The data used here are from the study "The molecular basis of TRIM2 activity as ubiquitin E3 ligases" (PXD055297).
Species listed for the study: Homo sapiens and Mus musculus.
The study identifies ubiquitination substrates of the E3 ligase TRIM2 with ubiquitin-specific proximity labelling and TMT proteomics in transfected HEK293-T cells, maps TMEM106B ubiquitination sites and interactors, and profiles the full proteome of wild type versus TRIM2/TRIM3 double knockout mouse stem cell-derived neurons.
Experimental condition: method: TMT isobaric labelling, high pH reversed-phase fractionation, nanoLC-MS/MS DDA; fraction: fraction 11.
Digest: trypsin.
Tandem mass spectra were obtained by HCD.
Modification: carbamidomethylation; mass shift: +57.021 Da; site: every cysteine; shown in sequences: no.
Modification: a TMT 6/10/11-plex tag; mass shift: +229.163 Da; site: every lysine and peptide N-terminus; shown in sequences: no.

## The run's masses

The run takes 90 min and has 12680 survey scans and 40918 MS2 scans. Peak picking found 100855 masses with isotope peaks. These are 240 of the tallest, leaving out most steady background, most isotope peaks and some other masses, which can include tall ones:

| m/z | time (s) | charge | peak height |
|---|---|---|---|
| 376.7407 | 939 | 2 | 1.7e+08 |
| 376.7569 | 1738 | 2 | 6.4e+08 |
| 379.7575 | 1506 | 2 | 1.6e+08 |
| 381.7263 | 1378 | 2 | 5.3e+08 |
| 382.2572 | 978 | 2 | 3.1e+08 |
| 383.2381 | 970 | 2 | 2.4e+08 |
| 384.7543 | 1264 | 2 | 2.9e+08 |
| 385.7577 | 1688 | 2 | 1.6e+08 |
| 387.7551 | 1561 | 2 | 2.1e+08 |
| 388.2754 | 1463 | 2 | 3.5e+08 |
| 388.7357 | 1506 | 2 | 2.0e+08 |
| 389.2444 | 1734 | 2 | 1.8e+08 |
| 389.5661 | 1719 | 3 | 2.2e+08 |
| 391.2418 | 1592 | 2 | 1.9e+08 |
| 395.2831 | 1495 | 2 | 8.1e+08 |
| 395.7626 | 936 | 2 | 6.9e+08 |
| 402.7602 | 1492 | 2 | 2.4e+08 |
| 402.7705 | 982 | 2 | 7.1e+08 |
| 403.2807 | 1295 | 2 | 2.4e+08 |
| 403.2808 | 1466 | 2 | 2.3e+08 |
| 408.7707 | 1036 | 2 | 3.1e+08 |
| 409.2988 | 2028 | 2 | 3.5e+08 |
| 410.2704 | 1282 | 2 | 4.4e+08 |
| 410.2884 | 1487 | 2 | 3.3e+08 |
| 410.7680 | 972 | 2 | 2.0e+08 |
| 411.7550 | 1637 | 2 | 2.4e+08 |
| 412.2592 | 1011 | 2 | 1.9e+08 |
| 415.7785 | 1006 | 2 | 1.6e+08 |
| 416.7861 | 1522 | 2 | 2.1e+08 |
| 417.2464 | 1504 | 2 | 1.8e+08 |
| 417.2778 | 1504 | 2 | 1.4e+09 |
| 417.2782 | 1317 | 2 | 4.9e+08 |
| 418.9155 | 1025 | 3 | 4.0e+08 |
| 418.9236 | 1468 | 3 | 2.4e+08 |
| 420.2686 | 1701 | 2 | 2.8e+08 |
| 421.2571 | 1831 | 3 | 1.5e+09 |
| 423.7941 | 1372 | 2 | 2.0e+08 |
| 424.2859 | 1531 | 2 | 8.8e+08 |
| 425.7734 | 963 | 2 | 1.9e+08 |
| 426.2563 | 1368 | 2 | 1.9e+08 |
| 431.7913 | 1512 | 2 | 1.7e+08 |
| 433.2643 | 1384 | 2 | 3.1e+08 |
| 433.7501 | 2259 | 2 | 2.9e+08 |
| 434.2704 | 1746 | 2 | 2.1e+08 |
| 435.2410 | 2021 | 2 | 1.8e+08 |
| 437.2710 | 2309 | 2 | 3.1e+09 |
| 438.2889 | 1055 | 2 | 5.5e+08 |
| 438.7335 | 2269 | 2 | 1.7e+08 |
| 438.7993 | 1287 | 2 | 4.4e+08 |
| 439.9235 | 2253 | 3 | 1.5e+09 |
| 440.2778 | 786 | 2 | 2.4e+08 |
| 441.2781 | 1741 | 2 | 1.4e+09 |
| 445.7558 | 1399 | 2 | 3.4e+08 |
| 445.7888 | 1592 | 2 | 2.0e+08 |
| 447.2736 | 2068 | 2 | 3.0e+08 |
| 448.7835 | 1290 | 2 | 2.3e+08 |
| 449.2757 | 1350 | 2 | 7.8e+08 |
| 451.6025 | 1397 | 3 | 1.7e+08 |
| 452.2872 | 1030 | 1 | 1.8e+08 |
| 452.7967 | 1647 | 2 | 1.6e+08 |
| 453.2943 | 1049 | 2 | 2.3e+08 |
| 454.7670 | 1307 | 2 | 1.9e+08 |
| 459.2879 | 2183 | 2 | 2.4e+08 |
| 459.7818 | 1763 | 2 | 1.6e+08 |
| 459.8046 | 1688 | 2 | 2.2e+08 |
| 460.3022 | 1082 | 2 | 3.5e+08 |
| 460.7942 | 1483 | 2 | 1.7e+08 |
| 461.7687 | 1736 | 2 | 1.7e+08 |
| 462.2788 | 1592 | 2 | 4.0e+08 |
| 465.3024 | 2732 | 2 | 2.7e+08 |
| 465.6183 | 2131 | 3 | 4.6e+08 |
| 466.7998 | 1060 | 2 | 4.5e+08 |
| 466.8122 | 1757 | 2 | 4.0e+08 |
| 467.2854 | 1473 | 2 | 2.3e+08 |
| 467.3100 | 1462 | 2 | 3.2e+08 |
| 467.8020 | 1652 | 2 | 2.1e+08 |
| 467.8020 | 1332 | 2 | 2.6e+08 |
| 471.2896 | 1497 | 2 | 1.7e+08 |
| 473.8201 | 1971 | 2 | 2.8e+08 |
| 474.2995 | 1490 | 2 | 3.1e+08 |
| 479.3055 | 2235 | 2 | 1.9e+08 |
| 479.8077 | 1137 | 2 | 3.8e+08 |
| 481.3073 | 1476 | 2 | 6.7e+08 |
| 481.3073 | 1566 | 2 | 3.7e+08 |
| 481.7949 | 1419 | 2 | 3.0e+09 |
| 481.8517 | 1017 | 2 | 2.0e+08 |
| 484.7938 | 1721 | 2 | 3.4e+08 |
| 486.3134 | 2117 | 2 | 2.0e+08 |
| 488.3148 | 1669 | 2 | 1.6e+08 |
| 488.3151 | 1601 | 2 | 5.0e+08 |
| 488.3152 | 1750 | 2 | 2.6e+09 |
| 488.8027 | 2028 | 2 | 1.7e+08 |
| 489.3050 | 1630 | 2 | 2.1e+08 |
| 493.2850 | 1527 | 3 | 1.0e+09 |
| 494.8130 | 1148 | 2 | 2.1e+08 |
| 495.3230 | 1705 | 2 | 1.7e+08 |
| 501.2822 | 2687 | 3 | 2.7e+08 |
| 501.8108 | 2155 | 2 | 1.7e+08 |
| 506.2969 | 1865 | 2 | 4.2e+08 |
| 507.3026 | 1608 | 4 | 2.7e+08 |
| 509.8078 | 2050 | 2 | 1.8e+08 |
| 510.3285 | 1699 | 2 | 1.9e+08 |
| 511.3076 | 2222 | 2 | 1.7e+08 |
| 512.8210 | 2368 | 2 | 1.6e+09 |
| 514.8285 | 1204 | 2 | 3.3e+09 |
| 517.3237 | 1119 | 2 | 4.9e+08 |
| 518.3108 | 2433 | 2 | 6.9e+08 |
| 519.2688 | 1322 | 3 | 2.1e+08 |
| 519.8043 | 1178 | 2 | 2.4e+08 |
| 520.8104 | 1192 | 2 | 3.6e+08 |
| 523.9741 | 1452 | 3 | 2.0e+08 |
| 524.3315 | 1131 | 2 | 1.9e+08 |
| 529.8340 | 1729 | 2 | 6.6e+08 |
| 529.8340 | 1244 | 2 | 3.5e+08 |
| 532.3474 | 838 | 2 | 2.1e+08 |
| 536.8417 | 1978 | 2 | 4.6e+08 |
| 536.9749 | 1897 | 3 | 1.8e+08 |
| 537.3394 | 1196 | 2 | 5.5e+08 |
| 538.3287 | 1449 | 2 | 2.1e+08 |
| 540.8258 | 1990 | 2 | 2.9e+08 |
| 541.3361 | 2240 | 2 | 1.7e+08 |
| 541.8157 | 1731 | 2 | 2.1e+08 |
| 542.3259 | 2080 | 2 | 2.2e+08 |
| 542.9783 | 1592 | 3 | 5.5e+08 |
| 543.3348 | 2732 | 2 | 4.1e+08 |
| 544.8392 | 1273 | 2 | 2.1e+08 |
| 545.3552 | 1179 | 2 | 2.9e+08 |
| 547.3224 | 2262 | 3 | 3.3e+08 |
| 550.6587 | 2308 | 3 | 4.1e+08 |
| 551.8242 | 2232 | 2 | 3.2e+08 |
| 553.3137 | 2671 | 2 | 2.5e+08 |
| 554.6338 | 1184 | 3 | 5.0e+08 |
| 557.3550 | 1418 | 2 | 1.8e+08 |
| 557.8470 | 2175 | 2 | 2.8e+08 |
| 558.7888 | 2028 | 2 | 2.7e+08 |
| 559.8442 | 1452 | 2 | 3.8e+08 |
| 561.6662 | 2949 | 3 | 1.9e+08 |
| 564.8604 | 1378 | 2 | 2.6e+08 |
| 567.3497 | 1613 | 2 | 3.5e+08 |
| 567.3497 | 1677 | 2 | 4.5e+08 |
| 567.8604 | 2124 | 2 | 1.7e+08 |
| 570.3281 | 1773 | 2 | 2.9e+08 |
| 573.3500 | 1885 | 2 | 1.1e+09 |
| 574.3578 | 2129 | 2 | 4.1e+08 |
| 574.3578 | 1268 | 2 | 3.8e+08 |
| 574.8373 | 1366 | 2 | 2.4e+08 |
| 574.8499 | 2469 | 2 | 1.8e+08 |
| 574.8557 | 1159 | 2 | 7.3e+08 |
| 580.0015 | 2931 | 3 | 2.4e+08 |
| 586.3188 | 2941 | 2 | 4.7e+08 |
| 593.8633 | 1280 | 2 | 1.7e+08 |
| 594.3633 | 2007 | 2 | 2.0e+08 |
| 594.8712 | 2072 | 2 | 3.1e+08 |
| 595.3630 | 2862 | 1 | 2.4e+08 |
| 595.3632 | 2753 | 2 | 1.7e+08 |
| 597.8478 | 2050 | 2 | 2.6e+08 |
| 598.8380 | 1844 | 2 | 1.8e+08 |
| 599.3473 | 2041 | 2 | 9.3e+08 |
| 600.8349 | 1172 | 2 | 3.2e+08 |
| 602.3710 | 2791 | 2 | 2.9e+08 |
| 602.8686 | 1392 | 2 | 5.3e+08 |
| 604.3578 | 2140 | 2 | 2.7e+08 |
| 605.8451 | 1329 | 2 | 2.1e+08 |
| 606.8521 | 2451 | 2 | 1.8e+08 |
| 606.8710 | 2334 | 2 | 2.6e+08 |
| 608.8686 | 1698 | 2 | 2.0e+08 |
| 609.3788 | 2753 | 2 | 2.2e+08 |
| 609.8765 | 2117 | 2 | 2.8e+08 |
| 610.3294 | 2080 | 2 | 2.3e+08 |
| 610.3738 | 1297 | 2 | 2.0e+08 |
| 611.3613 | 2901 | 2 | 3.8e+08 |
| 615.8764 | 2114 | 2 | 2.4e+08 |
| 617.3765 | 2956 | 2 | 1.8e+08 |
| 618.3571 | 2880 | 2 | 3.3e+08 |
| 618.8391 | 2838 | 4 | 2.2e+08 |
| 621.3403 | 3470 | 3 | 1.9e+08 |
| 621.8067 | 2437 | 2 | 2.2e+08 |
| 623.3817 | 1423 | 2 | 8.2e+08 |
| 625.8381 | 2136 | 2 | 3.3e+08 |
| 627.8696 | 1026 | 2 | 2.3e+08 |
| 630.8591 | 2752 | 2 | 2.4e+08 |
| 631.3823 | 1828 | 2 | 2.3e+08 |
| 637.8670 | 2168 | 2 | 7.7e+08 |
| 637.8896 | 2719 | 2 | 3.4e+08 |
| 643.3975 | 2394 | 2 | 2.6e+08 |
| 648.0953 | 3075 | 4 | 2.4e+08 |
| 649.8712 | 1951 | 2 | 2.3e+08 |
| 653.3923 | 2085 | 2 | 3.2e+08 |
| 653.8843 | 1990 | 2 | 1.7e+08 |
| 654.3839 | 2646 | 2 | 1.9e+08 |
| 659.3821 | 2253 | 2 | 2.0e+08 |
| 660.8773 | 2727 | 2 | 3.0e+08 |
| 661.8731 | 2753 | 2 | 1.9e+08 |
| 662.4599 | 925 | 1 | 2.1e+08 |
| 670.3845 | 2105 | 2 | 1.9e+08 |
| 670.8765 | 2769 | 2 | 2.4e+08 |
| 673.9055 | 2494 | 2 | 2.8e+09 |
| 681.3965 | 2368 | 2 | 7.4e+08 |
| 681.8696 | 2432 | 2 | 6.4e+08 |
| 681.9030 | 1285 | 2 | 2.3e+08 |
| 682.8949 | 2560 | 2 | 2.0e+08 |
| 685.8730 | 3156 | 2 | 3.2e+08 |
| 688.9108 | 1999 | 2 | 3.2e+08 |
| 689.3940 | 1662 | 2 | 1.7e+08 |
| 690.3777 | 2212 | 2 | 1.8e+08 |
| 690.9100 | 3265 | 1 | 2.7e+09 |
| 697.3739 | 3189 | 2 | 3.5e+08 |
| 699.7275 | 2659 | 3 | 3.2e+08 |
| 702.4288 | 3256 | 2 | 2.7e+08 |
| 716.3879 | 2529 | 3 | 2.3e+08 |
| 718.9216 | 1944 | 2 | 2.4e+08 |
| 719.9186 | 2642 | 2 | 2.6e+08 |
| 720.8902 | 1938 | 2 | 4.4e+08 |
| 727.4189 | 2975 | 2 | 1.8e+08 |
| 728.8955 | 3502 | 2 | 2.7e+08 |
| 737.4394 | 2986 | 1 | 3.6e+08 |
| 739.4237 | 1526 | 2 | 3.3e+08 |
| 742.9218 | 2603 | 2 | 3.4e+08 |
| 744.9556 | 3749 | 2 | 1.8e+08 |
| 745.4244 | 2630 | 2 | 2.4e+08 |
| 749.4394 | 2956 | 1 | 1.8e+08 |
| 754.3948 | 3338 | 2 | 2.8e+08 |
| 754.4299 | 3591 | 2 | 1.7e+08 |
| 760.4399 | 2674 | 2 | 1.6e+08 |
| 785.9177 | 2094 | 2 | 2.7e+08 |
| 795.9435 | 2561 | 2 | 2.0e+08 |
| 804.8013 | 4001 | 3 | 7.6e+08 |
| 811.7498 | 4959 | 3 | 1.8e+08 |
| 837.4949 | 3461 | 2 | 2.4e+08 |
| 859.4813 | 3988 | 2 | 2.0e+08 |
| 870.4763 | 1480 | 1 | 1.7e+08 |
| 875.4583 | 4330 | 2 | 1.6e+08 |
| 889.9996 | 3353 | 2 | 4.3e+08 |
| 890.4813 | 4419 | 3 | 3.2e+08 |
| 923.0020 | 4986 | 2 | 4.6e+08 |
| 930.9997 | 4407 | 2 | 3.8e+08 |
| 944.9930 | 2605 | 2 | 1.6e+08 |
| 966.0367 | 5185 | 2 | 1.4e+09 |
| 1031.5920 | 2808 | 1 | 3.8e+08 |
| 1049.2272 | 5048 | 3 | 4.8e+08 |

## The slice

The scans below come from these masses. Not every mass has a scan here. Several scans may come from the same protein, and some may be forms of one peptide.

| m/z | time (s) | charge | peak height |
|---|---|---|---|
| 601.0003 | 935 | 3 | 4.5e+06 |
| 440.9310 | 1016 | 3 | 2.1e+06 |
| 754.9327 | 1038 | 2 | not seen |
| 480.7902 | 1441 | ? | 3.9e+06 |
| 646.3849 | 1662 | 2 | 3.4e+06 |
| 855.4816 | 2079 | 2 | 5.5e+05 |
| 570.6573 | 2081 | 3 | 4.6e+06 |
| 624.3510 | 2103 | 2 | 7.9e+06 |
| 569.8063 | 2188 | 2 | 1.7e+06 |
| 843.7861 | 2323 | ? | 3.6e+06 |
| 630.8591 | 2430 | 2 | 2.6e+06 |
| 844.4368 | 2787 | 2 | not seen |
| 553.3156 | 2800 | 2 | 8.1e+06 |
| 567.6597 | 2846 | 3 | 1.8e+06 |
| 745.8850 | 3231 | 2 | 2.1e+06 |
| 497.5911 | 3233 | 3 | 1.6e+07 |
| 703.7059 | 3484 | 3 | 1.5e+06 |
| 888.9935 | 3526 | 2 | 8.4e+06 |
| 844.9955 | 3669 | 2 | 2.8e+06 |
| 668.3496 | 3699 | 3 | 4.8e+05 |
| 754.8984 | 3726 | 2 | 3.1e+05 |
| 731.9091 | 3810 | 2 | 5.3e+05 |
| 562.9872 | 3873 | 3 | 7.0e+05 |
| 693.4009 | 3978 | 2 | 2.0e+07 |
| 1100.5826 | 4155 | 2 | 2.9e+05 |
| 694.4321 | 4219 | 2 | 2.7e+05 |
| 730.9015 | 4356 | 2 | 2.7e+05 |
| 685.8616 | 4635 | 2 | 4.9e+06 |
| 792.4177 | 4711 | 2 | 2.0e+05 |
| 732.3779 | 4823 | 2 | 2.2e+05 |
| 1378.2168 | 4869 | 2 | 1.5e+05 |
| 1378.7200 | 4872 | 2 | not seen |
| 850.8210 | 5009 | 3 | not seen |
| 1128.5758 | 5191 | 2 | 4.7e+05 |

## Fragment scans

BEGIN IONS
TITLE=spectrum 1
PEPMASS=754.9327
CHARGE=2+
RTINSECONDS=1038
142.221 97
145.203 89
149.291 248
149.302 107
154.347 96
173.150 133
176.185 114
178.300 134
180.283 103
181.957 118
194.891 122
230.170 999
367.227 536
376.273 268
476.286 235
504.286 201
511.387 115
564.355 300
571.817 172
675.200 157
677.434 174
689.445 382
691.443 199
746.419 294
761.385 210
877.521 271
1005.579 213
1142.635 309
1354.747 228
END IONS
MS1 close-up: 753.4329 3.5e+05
Fragment matches: 376.273 [y1], 564.355 [y3], 677.434 [y4], 877.521 [y6], 1005.579 [y7], 1142.635 [y8], 571.817 [y8^2], 367.227 [b1], 504.286 [b2], 761.385 [b4], 476.286 [a2], 746.419 [precursor-NH3^2], 230.170 [tag ion]
Possible peptides:
1. HHQEALSTK (high)
Protein: Myb-binding protein 1A (Mybbp1a, Q7TPV4)

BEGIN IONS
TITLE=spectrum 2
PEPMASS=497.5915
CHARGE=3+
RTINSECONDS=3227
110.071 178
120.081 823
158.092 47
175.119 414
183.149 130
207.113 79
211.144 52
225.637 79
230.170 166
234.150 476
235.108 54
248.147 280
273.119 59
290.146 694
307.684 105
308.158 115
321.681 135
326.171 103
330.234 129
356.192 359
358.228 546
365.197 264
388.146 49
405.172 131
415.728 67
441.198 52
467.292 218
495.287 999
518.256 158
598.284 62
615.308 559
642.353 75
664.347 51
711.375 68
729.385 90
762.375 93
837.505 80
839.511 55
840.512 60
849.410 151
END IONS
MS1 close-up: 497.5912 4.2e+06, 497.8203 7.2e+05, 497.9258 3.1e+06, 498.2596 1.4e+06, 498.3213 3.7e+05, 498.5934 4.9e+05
Fragment matches: 175.119 [y1], 290.146 [y2], 405.172 [y3], 518.256 [y4], 615.308 [y5], 308.158 [y5^2], 762.375 [y6], 849.410 [y7], 358.228 [b1], 495.287 [b2], 248.147 [b2^2], 642.353 [b3], 321.681 [b3^2], 729.385 [b4], 365.197 [b4^2], 158.092 [y1-NH3], 273.119 [y2-NH3], 388.146 [y3-NH3], 598.284 [y5-NH3], 711.375 [b4-H2O], 356.192 [b4-H2O^2], 330.234 [a1], 467.292 [a2], 183.149 [internal PL-CO], 207.113 [internal FS-CO], 211.144 [internal PL], 235.108 [internal FS], 326.171 [internal PLD], 441.198 [internal PLDD], 110.071 [imm(H)], 120.081 [imm(F)], 230.170 [tag ion]
Possible peptides:
1. QHFSFPLDDR (high)
Protein: Myb-binding protein 1A (Mybbp1a, Q7TPV4)

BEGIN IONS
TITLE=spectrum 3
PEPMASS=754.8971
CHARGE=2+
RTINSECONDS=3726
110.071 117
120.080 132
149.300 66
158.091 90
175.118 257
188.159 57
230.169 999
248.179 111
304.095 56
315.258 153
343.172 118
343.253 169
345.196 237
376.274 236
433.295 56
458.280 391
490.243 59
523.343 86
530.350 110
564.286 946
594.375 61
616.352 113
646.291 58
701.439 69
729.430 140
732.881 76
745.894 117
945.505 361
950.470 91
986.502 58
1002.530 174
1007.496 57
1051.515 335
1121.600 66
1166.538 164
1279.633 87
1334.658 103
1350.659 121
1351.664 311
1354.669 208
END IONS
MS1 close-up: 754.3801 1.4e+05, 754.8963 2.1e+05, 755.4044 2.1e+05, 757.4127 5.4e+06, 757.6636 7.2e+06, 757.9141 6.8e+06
Fragment matches: 175.118 [y1], 564.286 [y6], 950.470 [y10], 1051.515 [y11], 1166.538 [y12], 343.253 [b1], 458.280 [b2], 616.352 [b4], 729.430 [b5], 945.505 [b7], 1002.530 [b8], 1334.658 [b12], 158.091 [y1-NH3], 343.172 [y4-NH3], 490.243 [y5-NH3], 315.258 [a1], 701.439 [a5], 745.894 [precursor-H2O^2], 120.080 [imm(F)], 230.169 [tag ion]
Possible peptides:
1. LDTGLTN[Deamidated]GFGGAR (high)
Protein: Bromodomain-containing protein 1 (Brd1, G5E8P1)

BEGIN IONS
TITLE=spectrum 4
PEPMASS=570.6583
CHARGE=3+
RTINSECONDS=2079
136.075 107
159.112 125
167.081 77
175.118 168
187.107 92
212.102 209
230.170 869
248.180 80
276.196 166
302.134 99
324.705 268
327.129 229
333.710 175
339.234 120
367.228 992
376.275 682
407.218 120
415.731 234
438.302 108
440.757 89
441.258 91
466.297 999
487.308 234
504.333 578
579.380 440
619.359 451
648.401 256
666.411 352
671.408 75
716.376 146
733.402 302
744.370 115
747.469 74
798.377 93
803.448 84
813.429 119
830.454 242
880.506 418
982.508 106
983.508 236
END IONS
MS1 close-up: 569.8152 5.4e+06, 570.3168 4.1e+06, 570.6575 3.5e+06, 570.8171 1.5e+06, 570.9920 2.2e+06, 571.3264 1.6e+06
Fragment matches: 376.275 [y1], 504.333 [y2], 619.359 [y3], 733.402 [y4], 830.454 [y5], 415.731 [y5^2], 367.228 [b1], 466.297 [b2], 579.380 [b3], 666.411 [b4], 333.710 [b4^2], 880.506 [b6], 440.757 [b6^2], 487.308 [y2-NH3], 716.376 [y4-NH3], 813.429 [y5-NH3], 407.218 [y5-NH3^2], 648.401 [b4-H2O], 324.705 [b4-H2O^2], 747.469 [b5-H2O], 339.234 [a1], 438.302 [a2], 159.112 [internal SV-CO], 187.107 [internal SV], 212.102 [internal PN], 302.134 [internal SVD], 327.129 [internal DPN], 230.170 [tag ion], 441.258 [b6^2 M+1]
Possible peptides:
1. HVISVDPNDQK (high)
Protein: SWI/SNF-related matrix-associated actin-dependent regulator of chromatin subfamily D member 1 (Smarcd1, Q61466) (or a close relative)

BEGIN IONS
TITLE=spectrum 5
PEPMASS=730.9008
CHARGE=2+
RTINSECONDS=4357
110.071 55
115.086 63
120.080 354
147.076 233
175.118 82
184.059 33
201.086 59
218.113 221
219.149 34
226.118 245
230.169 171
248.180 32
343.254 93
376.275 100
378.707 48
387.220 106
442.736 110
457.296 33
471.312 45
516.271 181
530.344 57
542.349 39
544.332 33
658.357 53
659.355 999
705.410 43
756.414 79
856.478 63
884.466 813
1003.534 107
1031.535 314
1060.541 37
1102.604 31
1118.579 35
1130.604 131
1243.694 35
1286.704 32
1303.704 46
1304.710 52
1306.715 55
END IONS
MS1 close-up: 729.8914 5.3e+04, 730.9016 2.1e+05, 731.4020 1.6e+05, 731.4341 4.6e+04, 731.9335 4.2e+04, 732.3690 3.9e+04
Fragment matches: 147.076 [y1], 218.113 [y2], 343.254 [b1], 457.296 [b2], 544.332 [b3], 659.355 [b4], 756.414 [b5], 884.466 [b6], 1031.535 [b7], 1130.604 [b8], 1243.694 [b9], 201.086 [y2-NH3], 1003.534 [a7], 1102.604 [a8], 226.118 [internal PQ], 120.080 [imm(F)], 230.169 [tag ion]
Possible peptides:
1. LNSDPQFVLAQ (high)
Protein: Bleomycin hydrolase (Blmh, Q8R016)

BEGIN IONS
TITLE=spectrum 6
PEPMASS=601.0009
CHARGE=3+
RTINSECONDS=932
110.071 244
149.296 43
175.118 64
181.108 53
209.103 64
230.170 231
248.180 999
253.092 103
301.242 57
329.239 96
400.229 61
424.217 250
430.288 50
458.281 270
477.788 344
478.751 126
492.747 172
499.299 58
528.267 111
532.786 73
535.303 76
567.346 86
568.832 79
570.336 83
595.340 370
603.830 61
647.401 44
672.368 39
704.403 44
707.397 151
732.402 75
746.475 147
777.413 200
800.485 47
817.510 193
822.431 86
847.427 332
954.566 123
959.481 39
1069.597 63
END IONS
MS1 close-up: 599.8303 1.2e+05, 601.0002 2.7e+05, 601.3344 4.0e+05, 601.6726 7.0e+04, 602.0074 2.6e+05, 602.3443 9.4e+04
Fragment matches: none
Possible peptides: unassigned

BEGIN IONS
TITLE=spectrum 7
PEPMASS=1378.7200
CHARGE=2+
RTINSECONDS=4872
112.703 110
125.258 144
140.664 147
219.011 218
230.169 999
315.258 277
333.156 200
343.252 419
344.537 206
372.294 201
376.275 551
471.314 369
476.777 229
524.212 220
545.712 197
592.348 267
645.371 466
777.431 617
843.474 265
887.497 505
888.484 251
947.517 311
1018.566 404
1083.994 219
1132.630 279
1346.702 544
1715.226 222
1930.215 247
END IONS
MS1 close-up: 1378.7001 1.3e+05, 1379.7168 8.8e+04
Fragment matches: 376.275 [y1], 592.348 [y3], 777.431 [y5], 947.517 [y7], 1018.566 [y8], 343.252 [b1], 471.314 [b2], 645.371 [b4], 887.497 [b6], 315.258 [a1], 230.169 [tag ion]
Possible peptides:
1. IQSSLEEENM[Oxidation]FAIAGINASEK with an M+1 precursor (fairly high)
Protein: Nuclear pore complex protein Nup107 (Nup107, Q8BH74)

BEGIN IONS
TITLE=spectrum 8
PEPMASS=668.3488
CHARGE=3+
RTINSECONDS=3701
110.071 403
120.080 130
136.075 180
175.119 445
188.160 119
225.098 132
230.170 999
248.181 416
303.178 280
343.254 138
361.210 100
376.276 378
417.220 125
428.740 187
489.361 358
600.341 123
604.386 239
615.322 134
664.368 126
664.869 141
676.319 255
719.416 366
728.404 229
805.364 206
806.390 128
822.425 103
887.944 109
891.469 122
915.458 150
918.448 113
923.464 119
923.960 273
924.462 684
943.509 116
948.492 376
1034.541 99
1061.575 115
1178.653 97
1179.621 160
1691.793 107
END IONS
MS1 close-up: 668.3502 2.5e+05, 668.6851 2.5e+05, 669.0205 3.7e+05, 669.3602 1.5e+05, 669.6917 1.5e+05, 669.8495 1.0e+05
Fragment matches: 175.119 [y1], 664.368 [y8^2], 361.210 [b1], 676.319 [b4], 805.364 [b5], 918.448 [b6], 120.080 [imm(F)], 136.075 [imm(Y)], 230.170 [tag ion], 664.869 [y8^2 M+1]
Possible peptides:
1. MAEDELFNKYER (fairly high)
Protein: Nuclear pore complex protein Nup107 (Nup107, Q8BH74)

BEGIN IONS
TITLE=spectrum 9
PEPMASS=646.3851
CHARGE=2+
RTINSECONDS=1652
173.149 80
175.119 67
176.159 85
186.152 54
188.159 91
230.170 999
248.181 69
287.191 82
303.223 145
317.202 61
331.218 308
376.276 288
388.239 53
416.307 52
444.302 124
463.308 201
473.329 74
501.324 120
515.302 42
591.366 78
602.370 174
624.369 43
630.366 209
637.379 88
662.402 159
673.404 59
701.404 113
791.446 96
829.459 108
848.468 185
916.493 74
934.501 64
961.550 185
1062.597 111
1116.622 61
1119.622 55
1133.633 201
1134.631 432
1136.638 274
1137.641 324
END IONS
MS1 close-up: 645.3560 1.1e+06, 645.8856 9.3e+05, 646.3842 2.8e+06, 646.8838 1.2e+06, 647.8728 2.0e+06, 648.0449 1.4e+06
Fragment matches: 376.276 [y1], 463.308 [y2], 591.366 [y3], 662.402 [y4], 791.446 [y5], 848.468 [y6], 961.550 [y7], 331.218 [b1], 444.302 [b2], 501.324 [b3], 630.366 [b4], 701.404 [b5], 829.459 [b6], 916.493 [b7], 303.223 [a1], 416.307 [a2], 473.329 [a3], 602.370 [a4], 673.404 [a5], 637.379 [precursor-H2O^2], 230.170 [tag ion]
Possible peptides:
1. TLGEAQSK (high)
Protein: Myb-binding protein 1A (Mybbp1a, Q7TPV4)

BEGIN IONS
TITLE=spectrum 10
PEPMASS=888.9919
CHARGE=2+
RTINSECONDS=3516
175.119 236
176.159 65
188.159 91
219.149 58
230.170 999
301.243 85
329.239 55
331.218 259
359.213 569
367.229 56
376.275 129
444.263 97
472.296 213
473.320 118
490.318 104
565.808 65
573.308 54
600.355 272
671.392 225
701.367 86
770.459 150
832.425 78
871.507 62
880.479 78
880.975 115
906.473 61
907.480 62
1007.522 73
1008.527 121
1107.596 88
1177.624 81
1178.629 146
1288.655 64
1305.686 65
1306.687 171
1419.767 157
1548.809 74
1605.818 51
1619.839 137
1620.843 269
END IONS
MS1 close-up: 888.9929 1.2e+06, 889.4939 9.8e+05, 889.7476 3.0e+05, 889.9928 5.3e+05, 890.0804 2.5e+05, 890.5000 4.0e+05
Fragment matches: 175.119 [y1], 906.473 [y8], 1007.522 [y9], 1177.624 [y11], 1305.686 [y12], 359.213 [b1], 472.296 [b2], 600.355 [b3], 671.392 [b4], 770.459 [b5], 871.507 [b6], 832.425 [y7-NH3], 1288.655 [y12-NH3], 331.218 [a1], 880.479 [precursor-NH3^2], 230.170 [tag ion], 880.975 [precursor-NH3^2 M+1], 907.480 [y8 M+1]
Possible peptides:
1. EIQAVTGNSQVFVR (high)
Protein: Retinol dehydrogenase 11 (Rdh11, Q9QYF1)

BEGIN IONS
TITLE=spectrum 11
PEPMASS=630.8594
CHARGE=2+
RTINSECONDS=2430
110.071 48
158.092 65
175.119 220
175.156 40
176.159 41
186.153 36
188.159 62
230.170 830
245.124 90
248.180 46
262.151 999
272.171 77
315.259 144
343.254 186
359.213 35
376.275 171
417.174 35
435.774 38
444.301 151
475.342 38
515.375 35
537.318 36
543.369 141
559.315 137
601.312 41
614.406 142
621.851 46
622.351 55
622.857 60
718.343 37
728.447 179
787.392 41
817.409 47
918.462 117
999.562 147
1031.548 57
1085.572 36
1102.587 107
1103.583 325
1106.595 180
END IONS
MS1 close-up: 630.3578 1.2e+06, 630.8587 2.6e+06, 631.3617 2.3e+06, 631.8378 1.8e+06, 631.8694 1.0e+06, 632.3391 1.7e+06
Fragment matches: 175.119 [y1], 262.151 [y2], 718.343 [y7], 817.409 [y8], 918.462 [y9], 343.254 [b1], 444.301 [b2], 543.369 [b3], 614.406 [b4], 728.447 [b5], 999.562 [b8], 158.092 [y1-NH3], 245.124 [y2-NH3], 417.174 [y4-NH3], 315.259 [a1], 515.375 [a3], 621.851 [precursor-H2O^2], 230.170 [tag ion], 622.351 [precursor-H2O^2 M+1], 622.857 [precursor-H2O^2 M+2]
Possible peptides:
1. LTVANVGDSR (high)
Protein: Protein phosphatase 1L (Ppm1l, Q8BHN0)

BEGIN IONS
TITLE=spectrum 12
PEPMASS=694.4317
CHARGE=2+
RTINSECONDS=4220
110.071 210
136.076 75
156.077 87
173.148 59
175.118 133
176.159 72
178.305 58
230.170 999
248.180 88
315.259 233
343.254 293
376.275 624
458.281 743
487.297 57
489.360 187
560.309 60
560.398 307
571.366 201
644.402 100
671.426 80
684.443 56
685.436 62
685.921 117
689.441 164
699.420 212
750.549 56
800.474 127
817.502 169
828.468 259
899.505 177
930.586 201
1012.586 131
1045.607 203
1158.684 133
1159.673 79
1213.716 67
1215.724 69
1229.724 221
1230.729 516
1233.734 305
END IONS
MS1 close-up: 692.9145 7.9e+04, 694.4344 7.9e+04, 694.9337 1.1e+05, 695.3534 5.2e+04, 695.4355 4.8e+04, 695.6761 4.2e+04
Fragment matches: 376.275 [y1], 489.360 [y2], 560.398 [y3], 689.441 [y4], 817.502 [y5], 930.586 [y6], 1045.607 [y7], 343.254 [b1], 458.281 [b2], 571.366 [b3], 699.420 [b4], 828.468 [b5], 899.505 [b6], 1012.586 [b7], 671.426 [y4-H2O], 800.474 [y5-NH3], 315.259 [a1], 685.921 [precursor-NH3^2], 230.170 [tag ion]
Possible peptides:
1. LDIQEALK (high)
Protein: SWI/SNF-related matrix-associated actin-dependent regulator of chromatin subfamily D member 1 (Smarcd1, Q61466)

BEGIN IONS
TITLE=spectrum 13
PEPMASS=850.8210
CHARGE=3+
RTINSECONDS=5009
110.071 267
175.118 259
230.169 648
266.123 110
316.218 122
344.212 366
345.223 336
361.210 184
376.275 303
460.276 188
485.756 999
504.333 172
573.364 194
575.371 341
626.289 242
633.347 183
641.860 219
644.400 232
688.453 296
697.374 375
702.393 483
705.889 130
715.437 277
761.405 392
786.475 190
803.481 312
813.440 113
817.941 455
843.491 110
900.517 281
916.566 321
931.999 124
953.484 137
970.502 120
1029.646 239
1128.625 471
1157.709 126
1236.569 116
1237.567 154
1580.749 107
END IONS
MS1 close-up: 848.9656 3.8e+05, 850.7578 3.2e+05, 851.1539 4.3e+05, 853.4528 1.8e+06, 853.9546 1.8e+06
Fragment matches: 376.275 [y1], 504.333 [y2], 575.371 [y3], 688.453 [y4], 803.481 [y5], 916.566 [y6], 1029.646 [y7], 1157.709 [y8], 361.210 [b1], 460.276 [b2], 573.364 [b3], 644.400 [b4], 715.437 [b5], 786.475 [b6], 843.491 [b7], 900.517 [b8], 1128.625 [b10], 633.347 [b11^2], 697.374 [b12^2], 761.405 [b13^2], 817.941 [b14^2], 931.999 [b16^2], 266.123 [internal HQ], 110.071 [imm(H)], 230.169 [tag ion]
Possible peptides:
1. MVLAAAGGVEHQQLLDLAQK (high)
Protein: Cytochrome b-c1 complex subunit 1, mitochondrial (Uqcrc1, Q9CZ13)

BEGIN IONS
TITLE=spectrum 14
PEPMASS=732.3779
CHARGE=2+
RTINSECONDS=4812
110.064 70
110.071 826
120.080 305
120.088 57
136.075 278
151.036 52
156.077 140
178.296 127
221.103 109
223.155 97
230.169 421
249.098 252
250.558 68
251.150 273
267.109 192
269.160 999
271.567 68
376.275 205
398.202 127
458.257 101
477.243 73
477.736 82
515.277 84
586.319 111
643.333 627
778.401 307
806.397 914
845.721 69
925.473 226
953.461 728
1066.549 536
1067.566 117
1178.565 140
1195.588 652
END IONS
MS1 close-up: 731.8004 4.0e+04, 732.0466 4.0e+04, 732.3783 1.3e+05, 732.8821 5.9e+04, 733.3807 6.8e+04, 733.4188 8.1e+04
Fragment matches: 269.160 [y2], 398.202 [y3], 458.257 [b2], 515.277 [b3], 586.319 [b4], 643.333 [b5], 806.397 [b6], 953.461 [b7], 1066.549 [b8], 1195.588 [b9], 251.150 [y2-H2O], 1178.565 [b9-NH3], 778.401 [a6], 925.473 [a7], 249.098 [internal EH-H2O], 267.109 [internal EH], 110.071 [imm(H)], 120.080 [imm(F)], 136.075 [imm(Y)], 230.169 [tag ion]
Possible peptides:
1. NNGAGYFLEHL (high)
Protein: Cytochrome b-c1 complex subunit 1, mitochondrial (Uqcrc1, Q9CZ13)

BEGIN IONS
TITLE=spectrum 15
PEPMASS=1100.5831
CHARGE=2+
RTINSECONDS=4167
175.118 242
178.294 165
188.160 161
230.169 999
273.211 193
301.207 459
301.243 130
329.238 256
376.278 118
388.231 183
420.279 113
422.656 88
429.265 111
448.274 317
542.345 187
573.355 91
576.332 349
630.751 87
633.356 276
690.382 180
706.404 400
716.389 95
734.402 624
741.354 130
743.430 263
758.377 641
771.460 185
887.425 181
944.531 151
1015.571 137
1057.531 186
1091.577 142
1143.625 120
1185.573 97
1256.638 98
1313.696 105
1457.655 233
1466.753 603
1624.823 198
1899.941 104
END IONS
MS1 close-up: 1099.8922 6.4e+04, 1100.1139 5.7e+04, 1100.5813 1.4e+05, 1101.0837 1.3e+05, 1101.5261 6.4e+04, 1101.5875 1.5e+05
Fragment matches: 175.118 [y1], 388.231 [y3], 758.377 [y7], 887.425 [y8], 1057.531 [y10], 1185.573 [y11], 1256.638 [y12], 1466.753 [y14], 1624.823 [y16], 1899.941 [y18], 301.207 [b1], 448.274 [b2], 576.332 [b3], 633.356 [b4], 734.402 [b5], 944.531 [b7], 1015.571 [b8], 1143.625 [b9], 741.354 [y7-NH3], 716.389 [b5-H2O], 273.211 [a1], 420.279 [a2], 706.404 [a5], 1091.577 [precursor-H2O^2], 230.169 [tag ion]
Possible peptides:
1. AFQGTPLAQAVEGPSENVR (high)
Protein: Cytochrome b-c1 complex subunit 1, mitochondrial (Uqcrc1, Q9CZ13)

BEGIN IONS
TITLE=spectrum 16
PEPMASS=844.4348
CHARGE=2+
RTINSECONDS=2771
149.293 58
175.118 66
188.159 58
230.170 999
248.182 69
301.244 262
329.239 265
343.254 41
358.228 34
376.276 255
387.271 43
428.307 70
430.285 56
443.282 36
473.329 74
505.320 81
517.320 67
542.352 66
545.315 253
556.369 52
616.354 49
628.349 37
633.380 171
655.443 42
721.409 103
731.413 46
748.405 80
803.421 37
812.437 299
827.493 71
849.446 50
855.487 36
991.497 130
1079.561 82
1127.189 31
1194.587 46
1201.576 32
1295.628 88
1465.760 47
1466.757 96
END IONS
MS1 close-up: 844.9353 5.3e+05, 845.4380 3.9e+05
Fragment matches: 376.276 [y1], 505.320 [y2], 633.380 [y3], 748.405 [y4], 849.446 [y5], 329.239 [b1], 430.285 [b2], 545.315 [b3], 616.354 [y3-NH3], 1079.561 [y7-CH4SO], 1194.587 [y8-CH4SO], 1295.628 [y9-CH4SO], 628.349 [b4-CH4SO], 991.497 [b7-CH4SO], 301.244 [a1], 517.320 [a3], 812.437 [precursor-CH4SO^2], 230.170 [tag ion]
Possible peptides:
1. VTDM[Oxidation]FTDQEK (high)
Protein: Coiled-coil domain-containing protein 90B, mitochondrial (Ccdc90b, Q8C3X2)

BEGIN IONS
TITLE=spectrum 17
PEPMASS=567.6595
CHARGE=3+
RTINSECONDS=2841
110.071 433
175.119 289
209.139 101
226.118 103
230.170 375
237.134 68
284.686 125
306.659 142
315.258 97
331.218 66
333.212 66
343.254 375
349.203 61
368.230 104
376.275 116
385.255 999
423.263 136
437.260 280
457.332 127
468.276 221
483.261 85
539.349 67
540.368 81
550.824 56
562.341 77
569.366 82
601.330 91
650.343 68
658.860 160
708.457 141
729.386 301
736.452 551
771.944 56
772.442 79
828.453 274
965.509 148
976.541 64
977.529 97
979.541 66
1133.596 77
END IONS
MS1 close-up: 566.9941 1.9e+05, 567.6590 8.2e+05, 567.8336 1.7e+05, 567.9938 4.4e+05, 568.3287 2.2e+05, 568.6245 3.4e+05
Fragment matches: 175.119 [y1], 385.255 [y3], 601.330 [y5], 729.386 [y6], 828.453 [y7], 965.509 [y8], 483.261 [y8^2], 1133.596 [y10], 343.254 [b1], 736.452 [b5], 437.260 [b6^2], 550.824 [b8^2], 658.860 [b10^2], 368.230 [y3-NH3], 650.343 [b10-NH3^2], 315.258 [a1], 540.368 [a3], 708.457 [a5], 209.139 [internal HV-CO], 226.118 [internal PQ], 237.134 [internal HV], 110.071 [imm(H)], 230.170 [tag ion]
Possible peptides:
1. LPQPAHVQTDPLR (high)
Protein: TLC domain-containing protein 1 (Tlcd1, Q99JT6)

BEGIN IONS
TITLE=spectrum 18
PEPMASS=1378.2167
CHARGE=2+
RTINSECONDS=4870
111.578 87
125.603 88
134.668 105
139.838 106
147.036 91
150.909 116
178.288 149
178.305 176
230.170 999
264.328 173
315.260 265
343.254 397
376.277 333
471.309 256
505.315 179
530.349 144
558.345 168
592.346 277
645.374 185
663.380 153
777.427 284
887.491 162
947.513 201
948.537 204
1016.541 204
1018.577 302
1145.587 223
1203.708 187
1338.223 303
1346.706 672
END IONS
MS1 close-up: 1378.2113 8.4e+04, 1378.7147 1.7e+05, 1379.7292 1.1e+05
Fragment matches: 376.277 [y1], 505.315 [y2], 592.346 [y3], 663.380 [y4], 777.427 [y5], 1018.577 [y8], 343.254 [b1], 471.309 [b2], 558.345 [b3], 645.374 [b4], 887.491 [b6], 1016.541 [b7], 1145.587 [b8], 315.260 [a1], 530.349 [a3], 230.170 [tag ion]
Possible peptides:
1. IQSSLEEENM[Oxidation]FAIAGINASEK (high)
Protein: Nuclear pore complex protein Nup107 (Nup107, Q8BH74)

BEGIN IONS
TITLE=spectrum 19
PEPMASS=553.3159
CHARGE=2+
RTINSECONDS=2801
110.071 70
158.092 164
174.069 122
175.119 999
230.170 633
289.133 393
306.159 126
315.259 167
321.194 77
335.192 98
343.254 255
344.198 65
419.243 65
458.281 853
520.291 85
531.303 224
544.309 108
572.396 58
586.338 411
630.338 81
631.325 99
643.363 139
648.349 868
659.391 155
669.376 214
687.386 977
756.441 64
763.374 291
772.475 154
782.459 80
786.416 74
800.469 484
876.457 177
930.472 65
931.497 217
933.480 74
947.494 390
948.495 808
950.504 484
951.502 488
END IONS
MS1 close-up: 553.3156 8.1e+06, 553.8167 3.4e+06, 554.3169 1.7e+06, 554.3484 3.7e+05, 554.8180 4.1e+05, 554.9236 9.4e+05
Fragment matches: 175.119 [y1], 306.159 [y2], 419.243 [y3], 520.291 [y4], 648.349 [y5], 763.374 [y6], 343.254 [b1], 458.281 [b2], 586.338 [b3], 687.386 [b4], 800.469 [b5], 158.092 [y1-NH3], 289.133 [y2-NH3], 630.338 [y5-H2O], 631.325 [y5-NH3], 669.376 [b4-H2O], 782.459 [b5-H2O], 315.259 [a1], 659.391 [a4], 772.475 [a5], 544.309 [precursor-H2O^2], 230.170 [tag ion]
Possible peptides:
1. LDQTIMR (high)
Protein: SWI/SNF-related matrix-associated actin-dependent regulator of chromatin subfamily D member 1 (Smarcd1, Q61466) (or a close relative)

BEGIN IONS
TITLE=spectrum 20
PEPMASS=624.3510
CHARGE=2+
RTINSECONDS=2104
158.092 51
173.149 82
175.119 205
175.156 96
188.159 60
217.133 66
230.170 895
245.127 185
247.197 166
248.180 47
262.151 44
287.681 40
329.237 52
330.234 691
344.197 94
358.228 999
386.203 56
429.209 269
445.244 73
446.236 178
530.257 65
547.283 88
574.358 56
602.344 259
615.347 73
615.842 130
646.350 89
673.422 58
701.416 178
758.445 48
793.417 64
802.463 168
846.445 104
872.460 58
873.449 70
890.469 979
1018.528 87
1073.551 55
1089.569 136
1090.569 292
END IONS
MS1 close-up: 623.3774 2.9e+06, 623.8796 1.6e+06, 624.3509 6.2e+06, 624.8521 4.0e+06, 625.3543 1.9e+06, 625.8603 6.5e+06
Fragment matches: 175.119 [y1], 262.151 [y2], 446.236 [y4], 547.283 [y5], 646.350 [y6], 793.417 [y7], 890.469 [y8], 358.228 [b1], 602.344 [b3], 701.416 [b4], 802.463 [b5], 158.092 [y1-NH3], 245.127 [y2-NH3], 429.209 [y4-NH3], 530.257 [y5-NH3], 872.460 [y8-H2O], 873.449 [y8-NH3], 330.234 [a1], 574.358 [a3], 673.422 [a4], 615.347 [precursor-H2O^2], 615.842 [precursor-NH3^2], 344.197 [internal PFV], 445.244 [internal PFVT], 230.170 [tag ion]
Possible peptides:
1. QPFVTPSSR (high)
Protein: Nuclear pore complex protein Nup107 (Nup107, Q8BH74)

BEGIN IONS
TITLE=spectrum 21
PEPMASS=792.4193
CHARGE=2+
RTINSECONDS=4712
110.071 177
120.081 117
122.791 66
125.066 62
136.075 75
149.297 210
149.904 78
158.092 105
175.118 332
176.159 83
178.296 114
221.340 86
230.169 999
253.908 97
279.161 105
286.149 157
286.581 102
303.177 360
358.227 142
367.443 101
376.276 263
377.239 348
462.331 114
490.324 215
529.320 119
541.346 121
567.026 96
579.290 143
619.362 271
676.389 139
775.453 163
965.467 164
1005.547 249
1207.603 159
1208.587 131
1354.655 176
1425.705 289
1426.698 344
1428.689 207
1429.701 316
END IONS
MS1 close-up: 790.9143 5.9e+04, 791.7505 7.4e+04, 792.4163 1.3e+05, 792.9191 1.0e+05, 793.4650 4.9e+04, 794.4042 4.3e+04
Fragment matches: 175.118 [y1], 303.177 [y2], 579.290 [y4], 965.467 [y8], 1207.603 [y10], 377.239 [b1], 490.324 [b2], 619.362 [b3], 676.389 [b4], 775.453 [b5], 1005.547 [b7], 158.092 [y1-NH3], 286.149 [y2-NH3], 462.331 [a2], 120.081 [imm(F)], 230.169 [tag ion]
Possible peptides:
1. FLEGVTEFEQR (high)
Protein: Nuclear pore complex protein Nup107 (Nup107, Q8BH74)

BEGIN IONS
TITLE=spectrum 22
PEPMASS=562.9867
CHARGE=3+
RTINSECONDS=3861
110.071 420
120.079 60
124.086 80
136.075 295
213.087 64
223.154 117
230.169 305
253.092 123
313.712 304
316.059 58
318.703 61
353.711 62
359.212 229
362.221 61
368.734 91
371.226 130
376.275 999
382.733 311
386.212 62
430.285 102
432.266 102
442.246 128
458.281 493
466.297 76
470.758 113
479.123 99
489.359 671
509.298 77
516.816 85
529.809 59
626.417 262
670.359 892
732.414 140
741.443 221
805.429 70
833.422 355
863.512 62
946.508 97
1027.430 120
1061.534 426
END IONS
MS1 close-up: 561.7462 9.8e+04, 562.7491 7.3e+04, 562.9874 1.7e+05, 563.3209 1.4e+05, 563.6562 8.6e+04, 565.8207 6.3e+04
Fragment matches: 376.275 [y1], 489.359 [y2], 626.417 [y3], 313.712 [y3^2], 741.443 [y4], 371.226 [y4^2], 509.298 [y6^2], 359.212 [b1], 458.281 [b2], 670.359 [b4], 833.422 [b5], 946.508 [b6], 1061.534 [b7], 362.221 [y4-H2O^2], 430.285 [a2], 805.429 [a5], 213.087 [internal PD], 253.092 [internal DH], 110.071 [imm(H)], 136.075 [imm(Y)], 230.169 [tag ion]
Possible peptides:
1. EVPDYLDHIK (high)
Protein: Bromodomain-containing protein 1 (Brd1, G5E8P1) (or a close relative)

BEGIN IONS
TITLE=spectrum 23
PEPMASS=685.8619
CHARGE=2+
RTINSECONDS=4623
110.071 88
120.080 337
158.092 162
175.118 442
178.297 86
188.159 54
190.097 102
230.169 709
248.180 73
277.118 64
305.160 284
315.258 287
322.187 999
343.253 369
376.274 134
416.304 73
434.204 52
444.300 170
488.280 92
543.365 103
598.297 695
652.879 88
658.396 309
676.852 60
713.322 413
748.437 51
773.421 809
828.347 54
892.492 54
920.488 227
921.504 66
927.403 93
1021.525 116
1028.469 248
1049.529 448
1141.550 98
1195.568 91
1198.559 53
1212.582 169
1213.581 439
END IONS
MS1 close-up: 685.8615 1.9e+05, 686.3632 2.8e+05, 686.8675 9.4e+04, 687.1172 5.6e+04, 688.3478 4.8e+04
Fragment matches: 175.118 [y1], 322.187 [y2], 598.297 [y4], 713.322 [y5], 828.347 [y6], 1028.469 [y8], 343.253 [b1], 444.300 [b2], 543.365 [b3], 658.396 [b4], 773.421 [b5], 920.488 [b6], 1049.529 [b7], 158.092 [y1-NH3], 305.160 [y2-NH3], 434.204 [y3-NH3], 315.258 [a1], 416.304 [a2], 892.492 [a6], 676.852 [precursor-H2O^2], 277.118 [internal FE], 120.080 [imm(F)], 230.169 [tag ion]
Possible peptides:
1. LTVDDFEFR (high)
Protein: Importin-11 (Ipo11, Q8K2V6)

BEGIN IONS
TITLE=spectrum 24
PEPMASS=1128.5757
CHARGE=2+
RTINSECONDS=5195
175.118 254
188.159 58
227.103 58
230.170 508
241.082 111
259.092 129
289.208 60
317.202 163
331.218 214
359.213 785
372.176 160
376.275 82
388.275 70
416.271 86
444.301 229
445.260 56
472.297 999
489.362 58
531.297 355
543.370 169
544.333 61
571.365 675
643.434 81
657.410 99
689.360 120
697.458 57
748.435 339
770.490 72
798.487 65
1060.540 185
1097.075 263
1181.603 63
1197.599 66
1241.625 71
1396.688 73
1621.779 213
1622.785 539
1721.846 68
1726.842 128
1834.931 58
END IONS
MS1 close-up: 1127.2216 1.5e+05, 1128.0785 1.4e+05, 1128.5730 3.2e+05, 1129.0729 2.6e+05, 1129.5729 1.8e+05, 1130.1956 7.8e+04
Fragment matches: 175.118 [y1], 748.435 [y6], 359.213 [b1], 472.297 [b2], 571.365 [b3], 1621.779 [y14-CH4SO], 331.218 [a1], 444.301 [a2], 543.370 [a3], 227.103 [internal PE], 230.170 [tag ion]
Possible peptides:
1. ELVPESQAYM[Oxidation]DLLAFER (fairly high)
Protein: SWI/SNF-related matrix-associated actin-dependent regulator of chromatin subfamily D member 1 (Smarcd1, Q61466) (or a close relative)

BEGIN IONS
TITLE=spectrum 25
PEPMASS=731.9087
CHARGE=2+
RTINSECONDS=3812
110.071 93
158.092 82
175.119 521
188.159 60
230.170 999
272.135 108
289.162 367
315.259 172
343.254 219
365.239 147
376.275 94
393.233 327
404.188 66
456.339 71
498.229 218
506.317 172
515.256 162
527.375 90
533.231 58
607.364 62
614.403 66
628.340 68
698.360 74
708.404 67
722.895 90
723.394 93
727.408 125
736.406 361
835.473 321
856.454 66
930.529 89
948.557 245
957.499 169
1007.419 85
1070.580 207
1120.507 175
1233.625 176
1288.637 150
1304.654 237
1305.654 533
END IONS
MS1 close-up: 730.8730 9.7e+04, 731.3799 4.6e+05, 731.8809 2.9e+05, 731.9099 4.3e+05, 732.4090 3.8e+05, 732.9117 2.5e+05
Fragment matches: 175.119 [y1], 289.162 [y2], 515.256 [y4], 628.340 [y5], 727.408 [y6], 856.454 [y7], 957.499 [y8], 1070.580 [y9], 393.233 [b1], 506.317 [b2], 607.364 [b3], 736.406 [b4], 835.473 [b5], 948.557 [b6], 158.092 [y1-NH3], 272.135 [y2-NH3], 498.229 [y4-NH3], 365.239 [a1], 722.895 [precursor-H2O^2], 723.394 [precursor-NH3^2], 230.170 [tag ion]
Possible peptides:
1. YLTEVLPENR (high)
Protein: Kinetochore-associated protein 1 (Kntc1, Q8C3Y4)

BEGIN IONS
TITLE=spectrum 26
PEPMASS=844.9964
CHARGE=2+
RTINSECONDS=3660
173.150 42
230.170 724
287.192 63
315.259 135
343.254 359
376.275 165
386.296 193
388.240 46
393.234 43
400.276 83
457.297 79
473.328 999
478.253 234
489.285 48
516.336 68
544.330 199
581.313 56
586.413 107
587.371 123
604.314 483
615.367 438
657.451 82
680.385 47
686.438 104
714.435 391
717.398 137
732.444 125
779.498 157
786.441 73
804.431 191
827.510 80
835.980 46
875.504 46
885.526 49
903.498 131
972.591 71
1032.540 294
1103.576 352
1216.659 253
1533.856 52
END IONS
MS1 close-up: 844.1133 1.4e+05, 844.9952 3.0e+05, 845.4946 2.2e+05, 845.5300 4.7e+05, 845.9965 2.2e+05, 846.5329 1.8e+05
Fragment matches: 376.275 [y1], 473.328 [y2], 586.413 [y3], 657.451 [y4], 972.591 [y7], 287.192 [b1], 388.240 [b2], 489.285 [b3], 604.314 [b4], 717.398 [b5], 804.431 [b6], 903.498 [b7], 1032.540 [b8], 1103.576 [b9], 1216.659 [b10], 875.504 [a7], 230.170 [tag ion]
Possible peptides:
1. GTTDLSVEALPK (high)
Protein: ESF1 homolog (Esf1, Q3V1V3)

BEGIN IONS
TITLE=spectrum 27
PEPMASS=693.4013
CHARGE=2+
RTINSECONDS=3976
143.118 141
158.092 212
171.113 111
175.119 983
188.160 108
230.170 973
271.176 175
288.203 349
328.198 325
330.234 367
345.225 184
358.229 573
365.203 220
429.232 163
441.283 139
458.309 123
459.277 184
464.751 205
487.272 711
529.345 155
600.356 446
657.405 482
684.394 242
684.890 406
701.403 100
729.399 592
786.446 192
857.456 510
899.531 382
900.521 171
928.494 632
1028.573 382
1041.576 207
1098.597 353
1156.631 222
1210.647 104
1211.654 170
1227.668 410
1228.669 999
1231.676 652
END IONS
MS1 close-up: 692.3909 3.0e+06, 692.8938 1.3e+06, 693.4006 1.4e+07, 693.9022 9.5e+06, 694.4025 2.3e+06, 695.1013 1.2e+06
Fragment matches: 175.119 [y1], 288.203 [y2], 345.225 [y3], 458.309 [y4], 529.345 [y5], 657.405 [y6], 786.446 [y7], 899.531 [y8], 1028.573 [y9], 358.229 [b1], 487.272 [b2], 600.356 [b3], 729.399 [b4], 857.456 [b5], 928.494 [b6], 1041.576 [b7], 1098.597 [b8], 158.092 [y1-NH3], 271.176 [y2-NH3], 328.198 [y3-NH3], 441.283 [y4-NH3], 330.234 [a1], 459.277 [a2], 701.403 [a4], 684.394 [precursor-H2O^2], 684.890 [precursor-NH3^2], 143.118 [internal LG-CO], 171.113 [internal LG], 230.170 [tag ion]
Possible peptides:
1. QELEQALGIR (high)
Protein: SWI/SNF-related matrix-associated actin-dependent regulator of chromatin subfamily D member 1 (Smarcd1, Q61466)

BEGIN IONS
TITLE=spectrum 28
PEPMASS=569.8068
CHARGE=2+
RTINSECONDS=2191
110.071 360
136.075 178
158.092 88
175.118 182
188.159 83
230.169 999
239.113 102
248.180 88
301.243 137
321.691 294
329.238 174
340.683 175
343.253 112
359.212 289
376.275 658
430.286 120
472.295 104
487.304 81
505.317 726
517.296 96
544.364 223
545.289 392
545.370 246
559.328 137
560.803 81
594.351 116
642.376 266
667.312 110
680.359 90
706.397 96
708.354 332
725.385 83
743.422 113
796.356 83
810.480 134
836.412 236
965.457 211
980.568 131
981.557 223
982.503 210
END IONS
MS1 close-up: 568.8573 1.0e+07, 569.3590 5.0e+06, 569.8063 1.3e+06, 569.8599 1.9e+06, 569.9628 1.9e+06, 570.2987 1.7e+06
Fragment matches: 175.118 [y1], 667.312 [y6], 796.356 [y7], 343.253 [b1], 472.295 [b2], 559.328 [b3], 706.397 [b4], 158.092 [y1-NH3], 560.803 [precursor-H2O^2], 230.169 [tag ion]
Possible peptides:
1. LESFNGSR (fairly high)
Protein: BRISC and BRCA1-A complex member 1 (Babam1, Q3UI43)

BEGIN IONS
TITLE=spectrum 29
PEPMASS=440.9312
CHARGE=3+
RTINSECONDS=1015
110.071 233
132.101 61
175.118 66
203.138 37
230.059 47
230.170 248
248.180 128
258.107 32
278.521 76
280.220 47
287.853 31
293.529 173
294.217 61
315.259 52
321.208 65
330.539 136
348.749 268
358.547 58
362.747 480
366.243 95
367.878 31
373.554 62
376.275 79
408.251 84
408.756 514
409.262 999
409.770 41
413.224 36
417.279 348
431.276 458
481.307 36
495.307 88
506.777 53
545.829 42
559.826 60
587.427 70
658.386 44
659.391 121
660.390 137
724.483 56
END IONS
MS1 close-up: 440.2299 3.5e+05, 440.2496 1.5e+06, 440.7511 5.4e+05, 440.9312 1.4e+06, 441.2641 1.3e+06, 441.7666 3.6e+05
Fragment matches: 132.101 [y1], 203.138 [y2], 587.427 [b1], 294.217 [b1^2], 724.483 [b2], 362.747 [b2^2], 431.276 [b3^2], 495.307 [b4^2], 559.826 [b5^2], 110.071 [imm(H)], 230.170 [tag ion]
Possible peptides:
1. KHHQEAL (high)
Protein: Myb-binding protein 1A (Mybbp1a, Q7TPV4)

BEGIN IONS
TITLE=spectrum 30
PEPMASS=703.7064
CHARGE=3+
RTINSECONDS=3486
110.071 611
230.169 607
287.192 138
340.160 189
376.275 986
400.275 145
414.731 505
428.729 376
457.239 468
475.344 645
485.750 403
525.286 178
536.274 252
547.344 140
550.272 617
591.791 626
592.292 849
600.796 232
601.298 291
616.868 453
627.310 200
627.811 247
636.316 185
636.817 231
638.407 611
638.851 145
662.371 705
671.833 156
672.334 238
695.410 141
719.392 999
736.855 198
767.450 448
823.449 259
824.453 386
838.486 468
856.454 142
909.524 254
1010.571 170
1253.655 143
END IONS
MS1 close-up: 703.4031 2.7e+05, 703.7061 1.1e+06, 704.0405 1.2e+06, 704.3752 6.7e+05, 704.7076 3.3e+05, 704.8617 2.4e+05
Fragment matches: 376.275 [y1], 475.344 [y2], 638.407 [y3], 767.450 [y4], 838.486 [y5], 909.524 [y6], 1010.571 [y7], 1253.655 [y10], 287.192 [b1], 400.275 [b2], 547.344 [b3], 662.371 [b4], 719.392 [b5], 856.454 [b6], 428.729 [b6^2], 457.239 [b7^2], 485.750 [b8^2], 550.272 [b9^2], 600.796 [b10^2], 636.316 [b11^2], 671.833 [b12^2], 591.791 [b10-H2O^2], 627.310 [b11-H2O^2], 110.071 [imm(H)], 230.169 [tag ion], 592.292 [b10-H2O^2 M+1], 601.298 [b10^2 M+1], 627.811 [b11-H2O^2 M+1], 636.817 [b11^2 M+1], 672.334 [b12^2 M+1]
Possible peptides:
1. GIFDGHGGETAAEYVK (high)
Protein: Protein phosphatase 1L (Ppm1l, Q8BHN0)

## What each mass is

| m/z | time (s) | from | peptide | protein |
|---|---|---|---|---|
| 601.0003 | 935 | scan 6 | unassigned | - |
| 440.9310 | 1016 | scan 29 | KHHQEAL | Mybbp1a |
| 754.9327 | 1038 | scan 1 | HHQEALSTK | Mybbp1a |
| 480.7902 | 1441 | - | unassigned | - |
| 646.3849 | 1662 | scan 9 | TLGEAQSK | Mybbp1a |
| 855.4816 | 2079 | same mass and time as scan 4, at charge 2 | HVISVDPNDQK | Smarcd1 (or a close relative) |
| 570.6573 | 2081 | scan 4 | HVISVDPNDQK | Smarcd1 (or a close relative) |
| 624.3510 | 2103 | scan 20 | QPFVTPSSR | Nup107 |
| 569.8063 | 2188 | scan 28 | LESFNGSR | Babam1 |
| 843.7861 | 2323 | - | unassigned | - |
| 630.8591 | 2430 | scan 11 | LTVANVGDSR | Ppm1l |
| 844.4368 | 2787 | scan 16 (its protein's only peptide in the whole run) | VTDM[Oxidation]FTDQEK | Ccdc90b (rests on one peptide) |
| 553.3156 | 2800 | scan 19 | LDQTIMR | Smarcd1 (or a close relative) |
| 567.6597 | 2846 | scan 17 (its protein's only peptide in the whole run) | LPQPAHVQTDPLR | Tlcd1 (rests on one peptide) |
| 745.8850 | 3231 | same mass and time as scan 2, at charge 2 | QHFSFPLDDR | Mybbp1a |
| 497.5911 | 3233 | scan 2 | QHFSFPLDDR | Mybbp1a |
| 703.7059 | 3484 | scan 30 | GIFDGHGGETAAEYVK | Ppm1l |
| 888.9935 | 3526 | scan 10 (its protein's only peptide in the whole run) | EIQAVTGNSQVFVR | Rdh11 (rests on one peptide) |
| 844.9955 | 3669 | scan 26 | GTTDLSVEALPK | Esf1 |
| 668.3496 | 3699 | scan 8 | MAEDELFNKYER | Nup107 |
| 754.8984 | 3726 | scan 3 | LDTGLTN[Deamidated]GFGGAR | Brd1 |
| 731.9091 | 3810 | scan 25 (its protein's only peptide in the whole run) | YLTEVLPENR | Kntc1 (rests on one peptide) |
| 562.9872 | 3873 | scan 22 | EVPDYLDHIK | Brd1 (or a close relative) |
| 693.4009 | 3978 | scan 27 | QELEQALGIR | Smarcd1 |
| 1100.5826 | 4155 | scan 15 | AFQGTPLAQAVEGPSENVR | Uqcrc1 |
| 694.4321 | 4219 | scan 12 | LDIQEALK | Smarcd1 |
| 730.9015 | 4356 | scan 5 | LNSDPQFVLAQ | Blmh |
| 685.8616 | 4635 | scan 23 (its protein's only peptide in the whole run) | LTVDDFEFR | Ipo11 (rests on one peptide) |
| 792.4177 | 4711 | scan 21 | FLEGVTEFEQR | Nup107 |
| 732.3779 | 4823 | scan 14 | NNGAGYFLEHL | Uqcrc1 |
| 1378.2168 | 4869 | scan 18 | IQSSLEEENM[Oxidation]FAIAGINASEK | Nup107 |
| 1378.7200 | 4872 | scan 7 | IQSSLEEENM[Oxidation]FAIAGINASEK with an M+1 precursor | Nup107 |
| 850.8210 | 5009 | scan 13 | MVLAAAGGVEHQQLLDLAQK | Uqcrc1 |
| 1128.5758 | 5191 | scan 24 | ELVPESQAYM[Oxidation]DLLAFER | Smarcd1 (or a close relative) |

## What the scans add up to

- Scans 1, 2, 9 and 29: 4 peptides of Myb-binding protein 1A (Mybbp1a, Q7TPV4). These scans cover residues 497-506, 1066-1073 and 1288-1297 of its 1344 residues.
- Scans 3 and 22: 2 peptides of Bromodomain-containing protein 1 (Brd1, G5E8P1). These scans cover residues 595-604 and 819-831 of its 1058 residues. 1 of the peptides could also come from a close relative.
- Scans 4, 12, 19, 24 and 27: 5 peptides of SWI/SNF-related matrix-associated actin-dependent regulator of chromatin subfamily D member 1 (Smarcd1, Q61466). These scans cover residues 139-155, 157-163, 166-173, 375-385 and 504-513 of its 515 residues. 3 of the peptides could also come from a close relative.
- Scans 7, 8, 18, 20 and 21: 4 peptides of Nuclear pore complex protein Nup107 (Nup107, Q8BH74). These scans cover residues 61-69, 231-251, 415-426 and 609-619 of its 926 residues.
- Scans 11 and 30: 2 peptides of Protein phosphatase 1L (Ppm1l, Q8BHN0). These scans cover residues 125-140 and 205-214 of its 360 residues.
- Scans 13, 14 and 15: 3 peptides of Cytochrome b-c1 complex subunit 1, mitochondrial (Uqcrc1, Q9CZ13). These scans cover residues 86-96, 191-209 and 229-248 of its 480 residues.